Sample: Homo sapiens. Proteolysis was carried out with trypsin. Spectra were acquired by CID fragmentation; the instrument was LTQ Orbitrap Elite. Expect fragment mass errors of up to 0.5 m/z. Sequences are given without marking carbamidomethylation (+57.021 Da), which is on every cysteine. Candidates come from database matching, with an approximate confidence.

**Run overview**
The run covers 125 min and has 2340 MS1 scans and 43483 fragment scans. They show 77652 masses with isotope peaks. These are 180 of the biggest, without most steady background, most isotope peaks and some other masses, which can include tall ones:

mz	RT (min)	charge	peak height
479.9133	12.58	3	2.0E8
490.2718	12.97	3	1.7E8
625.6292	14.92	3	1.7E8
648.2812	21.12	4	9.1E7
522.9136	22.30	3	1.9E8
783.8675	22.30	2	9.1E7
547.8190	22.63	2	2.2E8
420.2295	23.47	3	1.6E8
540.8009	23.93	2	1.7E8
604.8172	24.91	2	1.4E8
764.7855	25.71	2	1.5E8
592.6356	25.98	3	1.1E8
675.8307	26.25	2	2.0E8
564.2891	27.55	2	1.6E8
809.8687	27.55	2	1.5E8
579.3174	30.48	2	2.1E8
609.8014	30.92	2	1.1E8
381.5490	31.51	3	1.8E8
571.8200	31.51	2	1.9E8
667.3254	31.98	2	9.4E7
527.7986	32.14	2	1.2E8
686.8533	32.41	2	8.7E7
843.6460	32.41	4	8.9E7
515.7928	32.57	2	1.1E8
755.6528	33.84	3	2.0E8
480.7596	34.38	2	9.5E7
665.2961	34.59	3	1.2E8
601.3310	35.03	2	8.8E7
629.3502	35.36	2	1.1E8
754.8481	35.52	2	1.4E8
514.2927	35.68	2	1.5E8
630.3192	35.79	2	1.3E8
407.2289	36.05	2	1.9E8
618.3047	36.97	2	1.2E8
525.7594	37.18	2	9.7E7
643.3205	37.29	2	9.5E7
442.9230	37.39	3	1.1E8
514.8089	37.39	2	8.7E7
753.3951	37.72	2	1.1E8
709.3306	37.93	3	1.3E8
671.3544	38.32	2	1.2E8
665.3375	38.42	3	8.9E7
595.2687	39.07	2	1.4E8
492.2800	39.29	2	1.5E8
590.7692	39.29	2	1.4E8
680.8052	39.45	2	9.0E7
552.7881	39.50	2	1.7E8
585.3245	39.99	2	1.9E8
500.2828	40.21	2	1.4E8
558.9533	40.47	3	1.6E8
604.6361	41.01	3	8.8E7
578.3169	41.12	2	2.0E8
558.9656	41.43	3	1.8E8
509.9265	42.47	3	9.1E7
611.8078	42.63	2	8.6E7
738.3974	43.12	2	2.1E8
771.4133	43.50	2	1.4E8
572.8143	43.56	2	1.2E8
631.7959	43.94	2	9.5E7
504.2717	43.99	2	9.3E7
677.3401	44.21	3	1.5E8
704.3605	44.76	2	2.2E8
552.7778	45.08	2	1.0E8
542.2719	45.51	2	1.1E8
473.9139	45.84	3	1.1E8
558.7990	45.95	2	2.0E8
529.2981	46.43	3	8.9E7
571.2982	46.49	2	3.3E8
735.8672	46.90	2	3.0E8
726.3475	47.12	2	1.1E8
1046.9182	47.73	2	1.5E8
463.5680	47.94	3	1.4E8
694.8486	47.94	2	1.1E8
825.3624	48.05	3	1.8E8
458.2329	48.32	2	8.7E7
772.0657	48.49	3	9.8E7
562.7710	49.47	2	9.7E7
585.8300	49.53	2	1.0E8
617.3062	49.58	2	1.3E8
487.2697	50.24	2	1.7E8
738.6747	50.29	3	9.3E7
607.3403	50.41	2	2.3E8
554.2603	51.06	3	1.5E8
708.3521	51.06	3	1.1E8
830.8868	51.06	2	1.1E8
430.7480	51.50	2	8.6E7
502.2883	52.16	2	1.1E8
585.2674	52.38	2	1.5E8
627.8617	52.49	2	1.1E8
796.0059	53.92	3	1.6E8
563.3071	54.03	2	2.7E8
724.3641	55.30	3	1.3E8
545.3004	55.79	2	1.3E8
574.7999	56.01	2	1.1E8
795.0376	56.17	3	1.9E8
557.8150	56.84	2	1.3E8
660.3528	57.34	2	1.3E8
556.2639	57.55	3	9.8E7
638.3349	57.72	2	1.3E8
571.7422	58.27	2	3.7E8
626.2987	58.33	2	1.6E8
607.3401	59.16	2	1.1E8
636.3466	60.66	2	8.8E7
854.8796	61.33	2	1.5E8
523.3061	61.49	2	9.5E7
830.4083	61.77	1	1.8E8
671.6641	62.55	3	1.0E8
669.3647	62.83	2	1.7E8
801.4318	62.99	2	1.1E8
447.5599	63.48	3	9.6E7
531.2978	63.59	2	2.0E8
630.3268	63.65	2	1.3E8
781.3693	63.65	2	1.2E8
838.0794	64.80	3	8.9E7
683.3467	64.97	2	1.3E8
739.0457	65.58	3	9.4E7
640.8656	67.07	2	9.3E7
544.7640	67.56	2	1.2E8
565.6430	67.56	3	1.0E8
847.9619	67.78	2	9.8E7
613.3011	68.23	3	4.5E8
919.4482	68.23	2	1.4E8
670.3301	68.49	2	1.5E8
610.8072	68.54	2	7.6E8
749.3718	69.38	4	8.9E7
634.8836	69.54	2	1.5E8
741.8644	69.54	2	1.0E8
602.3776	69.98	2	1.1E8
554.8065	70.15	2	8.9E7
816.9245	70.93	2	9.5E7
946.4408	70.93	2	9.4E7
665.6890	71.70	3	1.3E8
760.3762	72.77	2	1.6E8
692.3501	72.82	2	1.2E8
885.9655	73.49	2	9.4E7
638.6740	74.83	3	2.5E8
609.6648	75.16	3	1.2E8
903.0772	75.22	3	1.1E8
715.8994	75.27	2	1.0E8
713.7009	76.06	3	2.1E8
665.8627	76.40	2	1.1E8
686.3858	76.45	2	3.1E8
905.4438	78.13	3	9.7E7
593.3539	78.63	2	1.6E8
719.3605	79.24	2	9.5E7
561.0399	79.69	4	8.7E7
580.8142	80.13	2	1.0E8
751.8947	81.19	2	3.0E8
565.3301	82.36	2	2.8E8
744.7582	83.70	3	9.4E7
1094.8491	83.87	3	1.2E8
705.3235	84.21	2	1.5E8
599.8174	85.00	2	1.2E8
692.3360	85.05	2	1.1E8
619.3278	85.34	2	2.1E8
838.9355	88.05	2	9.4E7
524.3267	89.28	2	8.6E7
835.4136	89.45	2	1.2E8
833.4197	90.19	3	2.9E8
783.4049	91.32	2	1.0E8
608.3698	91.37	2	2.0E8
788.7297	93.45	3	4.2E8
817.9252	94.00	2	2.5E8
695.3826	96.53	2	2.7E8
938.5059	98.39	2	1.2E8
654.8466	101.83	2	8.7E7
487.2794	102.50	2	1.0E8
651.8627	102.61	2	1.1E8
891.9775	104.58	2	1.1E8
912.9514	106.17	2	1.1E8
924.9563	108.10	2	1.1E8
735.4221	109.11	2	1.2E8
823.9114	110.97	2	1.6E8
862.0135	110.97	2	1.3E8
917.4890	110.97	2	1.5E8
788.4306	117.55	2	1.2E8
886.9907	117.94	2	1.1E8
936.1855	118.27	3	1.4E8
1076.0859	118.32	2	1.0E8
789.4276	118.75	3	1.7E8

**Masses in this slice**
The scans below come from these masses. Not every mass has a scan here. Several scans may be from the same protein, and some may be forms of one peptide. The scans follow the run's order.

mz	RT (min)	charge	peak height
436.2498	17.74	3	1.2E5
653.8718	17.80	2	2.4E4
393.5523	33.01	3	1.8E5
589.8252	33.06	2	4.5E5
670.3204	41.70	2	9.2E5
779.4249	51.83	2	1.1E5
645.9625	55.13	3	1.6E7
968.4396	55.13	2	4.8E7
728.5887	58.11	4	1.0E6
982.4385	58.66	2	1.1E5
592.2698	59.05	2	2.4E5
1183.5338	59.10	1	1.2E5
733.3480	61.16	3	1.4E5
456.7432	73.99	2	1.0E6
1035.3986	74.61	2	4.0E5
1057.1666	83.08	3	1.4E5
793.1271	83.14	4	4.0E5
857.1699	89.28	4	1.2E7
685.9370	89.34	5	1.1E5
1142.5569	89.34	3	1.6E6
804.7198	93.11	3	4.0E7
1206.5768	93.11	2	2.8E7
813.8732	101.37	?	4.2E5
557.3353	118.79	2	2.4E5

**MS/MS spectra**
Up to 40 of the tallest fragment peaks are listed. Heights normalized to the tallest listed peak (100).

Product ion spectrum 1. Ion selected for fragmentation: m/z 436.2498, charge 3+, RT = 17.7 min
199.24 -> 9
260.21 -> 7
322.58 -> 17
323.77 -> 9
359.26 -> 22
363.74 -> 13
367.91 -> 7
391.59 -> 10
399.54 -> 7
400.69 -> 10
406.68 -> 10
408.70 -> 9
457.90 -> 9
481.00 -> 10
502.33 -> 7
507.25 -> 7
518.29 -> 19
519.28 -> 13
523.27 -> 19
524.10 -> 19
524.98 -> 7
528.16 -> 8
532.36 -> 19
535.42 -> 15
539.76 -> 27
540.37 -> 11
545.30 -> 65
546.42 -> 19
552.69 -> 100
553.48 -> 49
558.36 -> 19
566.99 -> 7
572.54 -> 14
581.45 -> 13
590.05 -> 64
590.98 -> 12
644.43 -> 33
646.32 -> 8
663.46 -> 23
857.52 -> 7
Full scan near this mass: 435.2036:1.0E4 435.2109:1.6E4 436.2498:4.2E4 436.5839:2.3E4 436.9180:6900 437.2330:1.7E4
Call: KDQYKVGEVLK
Reliability: confident
From: Complement factor H (CFH, P08603)
Annotation: 260.21 y2; 359.26 y3; 545.30 y5; 644.43 y6; 322.58 y6^2; 532.36 y9^2; 590.05 y10^2; 535.42 b4; 663.46 b5; 518.29 b4-17; 507.25 a4; 546.42 y5 isotope

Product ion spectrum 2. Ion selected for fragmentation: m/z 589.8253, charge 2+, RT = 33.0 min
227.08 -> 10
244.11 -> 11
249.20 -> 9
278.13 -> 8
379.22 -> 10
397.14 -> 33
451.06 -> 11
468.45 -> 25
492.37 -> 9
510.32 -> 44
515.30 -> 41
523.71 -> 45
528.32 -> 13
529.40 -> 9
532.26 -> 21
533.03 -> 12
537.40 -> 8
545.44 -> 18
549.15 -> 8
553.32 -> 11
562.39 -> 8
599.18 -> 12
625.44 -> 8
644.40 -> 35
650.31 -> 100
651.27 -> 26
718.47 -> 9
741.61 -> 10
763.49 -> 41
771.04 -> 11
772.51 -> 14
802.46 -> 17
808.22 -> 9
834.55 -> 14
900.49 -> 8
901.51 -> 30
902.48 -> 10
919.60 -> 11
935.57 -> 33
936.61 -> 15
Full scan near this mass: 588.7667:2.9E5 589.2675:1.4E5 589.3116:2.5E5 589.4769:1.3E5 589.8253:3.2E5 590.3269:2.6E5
Against scan 1, this peptide measures about 128.09 Da lighter. The peaks in common include scan 1's y5, y6 and y9^2.
Call: DQYKVGEVLK
Reliability: confident
From: Complement factor H (CFH, P08603)
Annotation: 545.44 y5; 644.40 y6; 772.51 y7; 935.57 y8; 468.45 y8^2; 532.26 y9^2; 244.11 b2; 919.60 b8; 528.32 y5-17; 227.08 b2-17; 802.46 b7-18; 901.51 b8-18; 379.22 a3; 936.61 y8 isotope

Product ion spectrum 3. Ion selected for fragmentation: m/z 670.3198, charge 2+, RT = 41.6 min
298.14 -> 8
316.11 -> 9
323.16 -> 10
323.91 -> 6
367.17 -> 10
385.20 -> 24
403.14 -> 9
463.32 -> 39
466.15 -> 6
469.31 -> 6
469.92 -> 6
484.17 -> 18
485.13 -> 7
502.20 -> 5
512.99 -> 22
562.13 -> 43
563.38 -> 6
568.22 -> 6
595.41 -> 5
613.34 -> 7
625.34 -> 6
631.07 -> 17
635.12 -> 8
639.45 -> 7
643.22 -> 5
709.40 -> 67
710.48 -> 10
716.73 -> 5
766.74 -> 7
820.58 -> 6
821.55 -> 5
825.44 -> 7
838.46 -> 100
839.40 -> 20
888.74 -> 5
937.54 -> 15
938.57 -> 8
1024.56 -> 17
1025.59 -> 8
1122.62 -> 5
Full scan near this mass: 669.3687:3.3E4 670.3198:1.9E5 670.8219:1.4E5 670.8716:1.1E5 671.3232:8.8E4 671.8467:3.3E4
Call: [+27.9949]-TGESVEFVCKR
Reliability: fairly confident
From: Complement factor H (CFH, P08603)
Annotation: 463.32 y3; 562.13 y4; 709.40 y5; 838.46 y6; 937.54 y7; 469.31 y7^2; 1024.56 y8; 512.99 y8^2; 316.11 b3; 403.14 b4; 502.20 b5; 298.14 b3-18; 385.20 b4-18; 484.17 b5-18; 613.34 b6-18; 485.13 b5-18 isotope; 710.48 y5 isotope; 839.40 y6 isotope; 938.57 y7 isotope; 1025.59 y8 isotope

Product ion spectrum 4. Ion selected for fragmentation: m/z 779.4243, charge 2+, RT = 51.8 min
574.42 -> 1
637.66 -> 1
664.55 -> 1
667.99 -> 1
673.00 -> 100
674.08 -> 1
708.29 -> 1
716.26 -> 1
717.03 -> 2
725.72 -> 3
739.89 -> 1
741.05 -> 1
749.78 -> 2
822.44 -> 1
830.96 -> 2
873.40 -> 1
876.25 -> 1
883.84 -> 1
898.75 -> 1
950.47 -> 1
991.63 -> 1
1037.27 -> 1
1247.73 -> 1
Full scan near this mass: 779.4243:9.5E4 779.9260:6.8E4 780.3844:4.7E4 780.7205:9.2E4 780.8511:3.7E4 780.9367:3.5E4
Call: VNPPTVQNAYIVSR
Reliability: fairly confident
From: Complement factor H (CFH, P08603)
Annotation: 673.00 y12^2

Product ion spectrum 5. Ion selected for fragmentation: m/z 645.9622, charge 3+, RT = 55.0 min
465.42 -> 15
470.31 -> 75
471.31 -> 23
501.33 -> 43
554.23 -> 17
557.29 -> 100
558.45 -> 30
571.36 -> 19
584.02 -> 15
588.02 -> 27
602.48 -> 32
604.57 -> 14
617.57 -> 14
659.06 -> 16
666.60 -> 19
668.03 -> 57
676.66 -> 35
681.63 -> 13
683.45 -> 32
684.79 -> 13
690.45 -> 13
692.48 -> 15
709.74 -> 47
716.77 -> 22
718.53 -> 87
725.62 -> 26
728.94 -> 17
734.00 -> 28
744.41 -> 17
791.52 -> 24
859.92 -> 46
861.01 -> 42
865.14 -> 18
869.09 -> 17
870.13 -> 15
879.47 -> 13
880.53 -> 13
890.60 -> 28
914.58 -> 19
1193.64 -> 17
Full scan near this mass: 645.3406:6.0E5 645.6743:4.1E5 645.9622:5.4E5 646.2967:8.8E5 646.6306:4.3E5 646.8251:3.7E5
Call: AQTTVTCMENGWSPTPR
Reliability: confident
From: Complement factor H (CFH, P08603)
Annotation: 470.31 y4; 557.29 y5; 914.58 y8; 588.02 y10^2; 668.03 y11^2; 718.53 y12^2; 869.09 y15^2; 501.33 b5; 602.48 b6; 1193.64 b11; 690.45 b12^2; 734.00 b13^2; 659.06 y11-18^2; 744.41 b7-18; 681.63 b12-18^2; 471.31 y4 isotope; 558.45 y5 isotope

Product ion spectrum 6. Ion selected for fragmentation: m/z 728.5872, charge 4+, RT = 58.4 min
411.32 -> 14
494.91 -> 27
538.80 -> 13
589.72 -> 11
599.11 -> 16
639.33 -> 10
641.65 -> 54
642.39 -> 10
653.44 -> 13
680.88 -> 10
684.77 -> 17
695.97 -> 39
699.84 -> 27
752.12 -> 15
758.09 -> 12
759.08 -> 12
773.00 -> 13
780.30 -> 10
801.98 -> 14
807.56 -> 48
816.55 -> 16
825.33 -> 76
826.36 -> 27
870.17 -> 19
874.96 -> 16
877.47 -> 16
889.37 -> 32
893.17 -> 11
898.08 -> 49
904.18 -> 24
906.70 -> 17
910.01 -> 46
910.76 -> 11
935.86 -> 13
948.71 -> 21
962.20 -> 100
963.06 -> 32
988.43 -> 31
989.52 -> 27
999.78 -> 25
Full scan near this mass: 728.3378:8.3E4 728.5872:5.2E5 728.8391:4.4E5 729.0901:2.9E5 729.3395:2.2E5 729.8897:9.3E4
Call: SPPEISHGVVAHMSDSYQYGEEVTYK via the M+1 peak
Reliability: fairly confident
From: Complement factor H (CFH, P08603)
Annotation: 639.33 y5; 825.33 y7; 988.43 y8; 494.91 y8^2; 773.00 b15^2; 816.55 b16^2; 898.08 b17^2; 599.11 b17^3; 962.20 b18^2; 641.65 b18^3; 695.97 b19^3; 807.56 b16-18^2; 411.32 y3 or b4; 826.36 y7 isotope

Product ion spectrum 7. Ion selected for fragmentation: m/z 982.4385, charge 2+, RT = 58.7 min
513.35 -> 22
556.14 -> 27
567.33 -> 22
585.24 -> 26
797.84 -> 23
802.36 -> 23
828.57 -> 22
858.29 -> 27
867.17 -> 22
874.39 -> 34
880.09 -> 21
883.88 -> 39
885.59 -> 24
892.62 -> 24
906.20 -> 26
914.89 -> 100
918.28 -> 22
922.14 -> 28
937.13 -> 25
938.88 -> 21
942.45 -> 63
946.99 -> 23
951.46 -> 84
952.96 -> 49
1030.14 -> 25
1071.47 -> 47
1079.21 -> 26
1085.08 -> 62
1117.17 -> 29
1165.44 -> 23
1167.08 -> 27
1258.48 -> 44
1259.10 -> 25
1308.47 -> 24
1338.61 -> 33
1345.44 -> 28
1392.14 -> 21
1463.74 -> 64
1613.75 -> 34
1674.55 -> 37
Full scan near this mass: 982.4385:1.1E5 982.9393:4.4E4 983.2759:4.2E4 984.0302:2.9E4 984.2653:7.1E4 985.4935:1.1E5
Call: AQTTVTCMENGWS[+27.9949]PTPR
Reliability: doubtful
Alternative assignments: AQTTVTCMENGWSPT[+27.9949]PR (doubtful)
From: Complement factor H (CFH, P08603), if the peptide is right
Annotation under the best match: 828.57 y7; 942.45 y8; 1071.47 y9; 1463.74 y12; 946.99 y16^2; 567.33 y5-18; 1345.44 y11-17; 1674.55 b15-18; 1165.44 a11; 585.24 y5 or b6-17

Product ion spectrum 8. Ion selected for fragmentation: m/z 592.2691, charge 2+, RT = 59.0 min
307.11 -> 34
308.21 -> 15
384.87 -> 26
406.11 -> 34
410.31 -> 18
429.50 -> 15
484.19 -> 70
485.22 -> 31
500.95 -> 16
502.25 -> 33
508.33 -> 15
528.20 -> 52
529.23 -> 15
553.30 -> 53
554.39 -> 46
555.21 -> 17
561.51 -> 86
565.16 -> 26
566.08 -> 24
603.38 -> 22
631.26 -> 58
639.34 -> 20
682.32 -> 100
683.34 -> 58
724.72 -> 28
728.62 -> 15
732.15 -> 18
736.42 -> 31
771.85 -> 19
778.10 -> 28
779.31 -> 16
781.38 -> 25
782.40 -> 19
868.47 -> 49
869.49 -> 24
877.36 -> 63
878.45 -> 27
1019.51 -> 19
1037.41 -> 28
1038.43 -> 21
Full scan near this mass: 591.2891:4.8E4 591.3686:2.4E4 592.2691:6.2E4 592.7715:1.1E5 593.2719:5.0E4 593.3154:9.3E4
Against scan 3, the neutral mass is about 156.10 Da lighter. The peaks in common include that scan's b5. Moved by the same mass: that scan's y3 to 307.11 (y2 here), y4 to 406.11 (y3 here), y5 to 553.30 (y4 here), y6 to 682.32 (y5 here), y7 to 781.38 (y6 here).
Call: [+27.9949]-TGESVEFVCK
Reliability: fairly confident
From: Complement factor H (CFH, P08603)
Annotation: 307.11 y2; 406.11 y3; 553.30 y4; 682.32 y5; 781.38 y6; 868.47 y7; 528.20 y9^2; 502.25 b5; 631.26 b6; 877.36 b8; 1037.41 b9; 484.19 b5-18; 1019.51 b9-18; 485.22 b5-18 isotope; 683.34 y5 isotope; 869.49 y7 isotope; 878.45 b8 isotope; 1038.43 b9 isotope

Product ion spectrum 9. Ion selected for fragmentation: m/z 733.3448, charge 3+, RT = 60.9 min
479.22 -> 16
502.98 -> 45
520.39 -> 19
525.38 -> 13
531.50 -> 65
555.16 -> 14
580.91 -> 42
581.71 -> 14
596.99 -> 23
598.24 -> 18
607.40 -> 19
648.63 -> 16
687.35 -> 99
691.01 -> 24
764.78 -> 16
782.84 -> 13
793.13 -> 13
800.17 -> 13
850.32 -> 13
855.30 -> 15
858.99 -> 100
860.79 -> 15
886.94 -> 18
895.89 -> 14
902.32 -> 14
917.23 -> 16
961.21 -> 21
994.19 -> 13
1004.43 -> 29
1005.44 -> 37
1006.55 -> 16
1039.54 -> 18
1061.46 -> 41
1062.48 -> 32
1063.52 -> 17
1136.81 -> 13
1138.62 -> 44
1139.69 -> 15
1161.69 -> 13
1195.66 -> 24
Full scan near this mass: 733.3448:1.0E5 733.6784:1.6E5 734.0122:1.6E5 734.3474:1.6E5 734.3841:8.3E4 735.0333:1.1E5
Call: FSCKPGFTIVGPNSVQCYH
Reliability: fairly confident
From: Complement factor H (CFH, P08603)
Annotation: 479.22 y3; 607.40 y4; 793.13 y6; 1004.43 y8; 502.98 y8^2; 1061.46 y9; 531.50 y9^2; 580.91 y10^2; 902.32 y16^2; 860.79 b16^2; 1062.48 y9 isotope

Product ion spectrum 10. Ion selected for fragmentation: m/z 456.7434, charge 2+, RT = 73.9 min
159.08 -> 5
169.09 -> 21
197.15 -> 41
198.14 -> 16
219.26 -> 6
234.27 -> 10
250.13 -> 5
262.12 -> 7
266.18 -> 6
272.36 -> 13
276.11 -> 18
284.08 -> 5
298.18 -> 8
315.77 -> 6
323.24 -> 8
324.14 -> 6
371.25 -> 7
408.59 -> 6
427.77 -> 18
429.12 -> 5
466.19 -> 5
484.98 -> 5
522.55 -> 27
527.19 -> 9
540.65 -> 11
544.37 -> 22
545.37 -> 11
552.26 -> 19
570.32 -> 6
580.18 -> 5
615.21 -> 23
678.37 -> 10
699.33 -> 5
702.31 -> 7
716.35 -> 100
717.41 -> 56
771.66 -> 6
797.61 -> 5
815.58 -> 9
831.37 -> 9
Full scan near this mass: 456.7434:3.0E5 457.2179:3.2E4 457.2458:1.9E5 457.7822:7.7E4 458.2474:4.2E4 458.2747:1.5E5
Call: PVTAPENGK
Reliability: confident
From: Complement factor H (CFH, P08603)
Annotation: 544.37 y5; 615.21 y6; 716.35 y7; 815.58 y8; 197.15 b2; 298.18 b3; 466.19 b5; 429.12 y4-18; 527.19 y5-17; 699.33 y7-17; 169.09 a2; 717.41 y7 isotope

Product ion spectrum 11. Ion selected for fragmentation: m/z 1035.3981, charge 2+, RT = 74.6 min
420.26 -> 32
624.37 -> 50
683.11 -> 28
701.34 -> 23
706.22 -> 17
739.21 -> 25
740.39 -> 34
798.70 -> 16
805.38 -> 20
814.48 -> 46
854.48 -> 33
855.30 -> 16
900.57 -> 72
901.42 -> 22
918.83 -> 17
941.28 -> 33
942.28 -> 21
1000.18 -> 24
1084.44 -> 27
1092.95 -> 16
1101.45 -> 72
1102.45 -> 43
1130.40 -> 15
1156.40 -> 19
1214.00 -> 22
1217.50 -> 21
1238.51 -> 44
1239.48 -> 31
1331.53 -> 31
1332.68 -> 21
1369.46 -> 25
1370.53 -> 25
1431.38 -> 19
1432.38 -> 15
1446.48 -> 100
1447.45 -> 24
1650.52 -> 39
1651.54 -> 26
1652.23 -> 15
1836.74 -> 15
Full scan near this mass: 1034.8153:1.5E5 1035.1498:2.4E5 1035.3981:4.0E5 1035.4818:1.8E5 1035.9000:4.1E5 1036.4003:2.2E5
Call: [+27.9949]-IEGDEEMHCSDDGFWSK
Reliability: fairly confident
From: Complement factor H (CFH, P08603)
Annotation: 420.26 y3; 624.37 y5; 739.21 y6; 854.48 y7; 941.28 y8; 1101.45 y9; 1238.51 y10; 1369.46 y11; 814.48 y13^2; 900.57 y15^2; 701.34 b6; 1331.53 b11; 1446.48 b12; 1650.52 b14; 1836.74 b15; 918.83 b15^2; 1084.44 y9-17; 805.38 y13-18^2; 683.11 b6-18; 855.30 y7 isotope; 942.28 y8 isotope; 1102.45 y9 isotope; 1239.48 y10 isotope; 1332.68 b11 isotope; 1370.53 y11 isotope; 1447.45 b12 isotope; 1651.54 b14 isotope

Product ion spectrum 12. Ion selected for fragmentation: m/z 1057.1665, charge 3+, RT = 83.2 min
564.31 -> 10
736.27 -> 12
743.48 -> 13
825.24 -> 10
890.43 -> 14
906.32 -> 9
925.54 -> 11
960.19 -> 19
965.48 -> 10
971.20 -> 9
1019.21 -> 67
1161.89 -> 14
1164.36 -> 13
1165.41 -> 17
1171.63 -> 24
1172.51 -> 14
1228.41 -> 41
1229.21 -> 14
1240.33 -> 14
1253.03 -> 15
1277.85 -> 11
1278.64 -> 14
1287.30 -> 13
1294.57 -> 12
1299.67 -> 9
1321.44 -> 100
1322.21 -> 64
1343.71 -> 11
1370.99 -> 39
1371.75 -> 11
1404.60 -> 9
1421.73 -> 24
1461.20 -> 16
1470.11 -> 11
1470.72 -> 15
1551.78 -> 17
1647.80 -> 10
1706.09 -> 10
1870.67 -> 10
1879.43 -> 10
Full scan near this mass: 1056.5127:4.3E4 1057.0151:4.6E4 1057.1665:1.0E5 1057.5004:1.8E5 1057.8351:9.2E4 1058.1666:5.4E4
Call: DGEKVSVLCQENYLIQEGEEITCKDGR
Reliability: fairly confident
From: Complement factor H (CFH, P08603)
Annotation: 736.27 y6; 1164.36 y10; 1421.73 y12; 1647.80 y14; 906.32 y15^2; 1171.63 y19^2; 1228.41 y20^2; 1277.85 y21^2; 1321.44 y22^2; 1370.99 y23^2; 1019.21 y26^3; 1470.11 b25^2; 1404.60 y12-17

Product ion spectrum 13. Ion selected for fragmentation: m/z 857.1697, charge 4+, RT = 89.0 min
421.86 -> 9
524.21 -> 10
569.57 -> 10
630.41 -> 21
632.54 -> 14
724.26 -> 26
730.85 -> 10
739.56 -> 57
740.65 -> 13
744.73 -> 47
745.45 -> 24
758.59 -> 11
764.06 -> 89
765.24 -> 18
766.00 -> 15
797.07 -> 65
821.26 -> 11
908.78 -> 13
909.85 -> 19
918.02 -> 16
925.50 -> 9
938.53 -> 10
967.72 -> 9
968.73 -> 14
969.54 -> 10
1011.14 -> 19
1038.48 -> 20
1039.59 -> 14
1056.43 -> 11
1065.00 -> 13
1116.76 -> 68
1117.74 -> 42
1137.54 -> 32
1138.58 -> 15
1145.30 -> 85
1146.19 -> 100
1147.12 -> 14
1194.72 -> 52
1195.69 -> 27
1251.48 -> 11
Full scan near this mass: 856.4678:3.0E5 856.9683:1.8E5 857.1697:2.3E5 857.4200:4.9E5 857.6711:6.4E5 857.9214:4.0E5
Call: FSCKPGFTIVGPNSVQCYHFGLSPDLPICK
Reliability: fairly confident
From: Complement factor H (CFH, P08603)
Annotation: 630.41 y5; 745.45 y6; 421.86 y7^2; 918.02 y15^2; 967.72 y16^2; 1011.14 y17^2; 1116.76 y19^2; 744.73 y19^3; 1145.30 y20^2; 764.06 y20^3; 1251.48 y22^2; 968.73 y26^3; 925.50 b8; 1038.48 b9; 1137.54 b10; 569.57 b10^2; 1194.72 b11 or y21^2; 1039.59 b9 isotope; 1138.58 b10 isotope

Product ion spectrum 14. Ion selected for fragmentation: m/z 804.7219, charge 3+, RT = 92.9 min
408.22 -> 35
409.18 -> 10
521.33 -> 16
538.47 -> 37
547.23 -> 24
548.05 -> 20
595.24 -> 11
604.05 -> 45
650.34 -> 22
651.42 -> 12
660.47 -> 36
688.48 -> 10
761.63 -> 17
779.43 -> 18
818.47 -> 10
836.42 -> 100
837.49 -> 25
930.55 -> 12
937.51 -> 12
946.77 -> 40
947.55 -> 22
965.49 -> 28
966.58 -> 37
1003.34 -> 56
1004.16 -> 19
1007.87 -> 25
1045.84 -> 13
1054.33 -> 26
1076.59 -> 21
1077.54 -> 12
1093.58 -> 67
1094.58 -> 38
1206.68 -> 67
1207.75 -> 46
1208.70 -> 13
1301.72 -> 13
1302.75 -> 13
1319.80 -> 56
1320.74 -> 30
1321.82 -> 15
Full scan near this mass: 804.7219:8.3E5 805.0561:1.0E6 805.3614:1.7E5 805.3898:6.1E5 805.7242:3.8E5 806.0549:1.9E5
Call: VSVLCQENYLIQEGEEITCK
Reliability: confident
From: Complement factor H (CFH, P08603)
Annotation: 408.22 y3; 521.33 y4; 650.34 y5; 779.43 y6; 836.42 y7; 965.49 y8; 1007.87 y16^2; 930.55 b8; 946.77 b16^2; 1003.34 b17^2; 818.47 y7-18; 937.51 b16-18^2; 547.23 y9^2 or b9^2; 604.05 y10^2 or b10^2; 660.47 y11^2 or b11^2; 1076.59 b9-17 or y9-17; 1093.58 y9 or b9; 1206.68 y10 or b10; 1301.72 b11-18 or y11-18; 1302.75 y11-17 or b11-17; 1319.80 y11 or b11; 409.18 y3 isotope; 837.49 y7 isotope

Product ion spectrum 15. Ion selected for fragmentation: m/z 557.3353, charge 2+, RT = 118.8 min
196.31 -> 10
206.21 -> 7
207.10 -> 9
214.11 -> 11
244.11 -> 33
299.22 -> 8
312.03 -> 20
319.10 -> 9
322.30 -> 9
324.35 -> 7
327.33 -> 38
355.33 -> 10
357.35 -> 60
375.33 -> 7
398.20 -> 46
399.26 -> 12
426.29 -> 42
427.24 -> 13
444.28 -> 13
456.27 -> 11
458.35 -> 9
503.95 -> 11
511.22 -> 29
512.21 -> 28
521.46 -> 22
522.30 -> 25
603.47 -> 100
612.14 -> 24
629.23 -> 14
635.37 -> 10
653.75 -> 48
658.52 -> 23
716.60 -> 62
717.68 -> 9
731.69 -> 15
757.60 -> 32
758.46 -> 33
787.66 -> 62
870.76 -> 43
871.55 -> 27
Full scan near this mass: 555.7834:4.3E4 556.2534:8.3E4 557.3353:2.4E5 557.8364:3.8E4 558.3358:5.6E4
Call: [+27.9949]-NALALFVLPK
Reliability: fairly confident
From: Thyroxine-binding globulin (SERPINA7, P05543)
Annotation: 244.11 y2; 357.35 y3; 603.47 y5; 716.60 y6; 787.66 y7; 214.11 b2; 327.33 b3; 398.20 b4; 658.52 b6; 757.60 b7; 870.76 b8; 196.31 b2-18; 299.22 a3; 399.26 b4 isotope; 717.68 y6 isotope

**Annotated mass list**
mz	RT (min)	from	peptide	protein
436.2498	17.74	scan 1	KDQYKVGEVLK	CFH
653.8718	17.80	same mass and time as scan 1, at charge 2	KDQYKVGEVLK	CFH
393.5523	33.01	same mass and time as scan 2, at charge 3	DQYKVGEVLK	CFH
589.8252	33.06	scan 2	DQYKVGEVLK	CFH
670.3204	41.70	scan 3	[+27.9949]-TGESVEFVCKR	CFH
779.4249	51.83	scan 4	VNPPTVQNAYIVSR	CFH
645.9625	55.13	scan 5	AQTTVTCMENGWSPTPR	CFH
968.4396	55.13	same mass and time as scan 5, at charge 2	AQTTVTCMENGWSPTPR	CFH
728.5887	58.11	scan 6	SPPEISHGVVAHMSDSYQYGEEVTYK via the M+1 peak	CFH
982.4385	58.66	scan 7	AQTTVTCMENGWS[+27.9949]PTPR (only a guess)	CFH, if the peptide is right
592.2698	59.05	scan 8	[+27.9949]-TGESVEFVCK	CFH
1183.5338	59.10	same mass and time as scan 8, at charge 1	[+27.9949]-TGESVEFVCK	CFH
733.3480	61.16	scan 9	FSCKPGFTIVGPNSVQCYH	CFH
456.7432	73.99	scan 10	PVTAPENGK	CFH
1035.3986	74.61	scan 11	[+27.9949]-IEGDEEMHCSDDGFWSK	CFH
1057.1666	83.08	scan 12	DGEKVSVLCQENYLIQEGEEITCKDGR	CFH
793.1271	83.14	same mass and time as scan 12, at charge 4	DGEKVSVLCQENYLIQEGEEITCKDGR	CFH
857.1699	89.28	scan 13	FSCKPGFTIVGPNSVQCYHFGLSPDLPICK	CFH
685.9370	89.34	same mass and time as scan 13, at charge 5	FSCKPGFTIVGPNSVQCYHFGLSPDLPICK	CFH
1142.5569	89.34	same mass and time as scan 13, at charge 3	FSCKPGFTIVGPNSVQCYHFGLSPDLPICK	CFH
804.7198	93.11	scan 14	VSVLCQENYLIQEGEEITCK	CFH
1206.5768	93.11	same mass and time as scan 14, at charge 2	VSVLCQENYLIQEGEEITCK	CFH
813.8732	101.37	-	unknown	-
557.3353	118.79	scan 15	[+27.9949]-NALALFVLPK	SERPINA7

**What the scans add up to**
- Scans 1, 2, 3, 4, 5, 6, 8, 9, 10, 11, 12, 13 and 14: 13 peptides of Complement factor H (CFH, P08603). These scans cover residues 148-156, 184-200, 425-441, 584-624, 831-857, 933-958, 1049-1062 and 1193-1203 of its 1231 residues. Scan 7 may belong here too.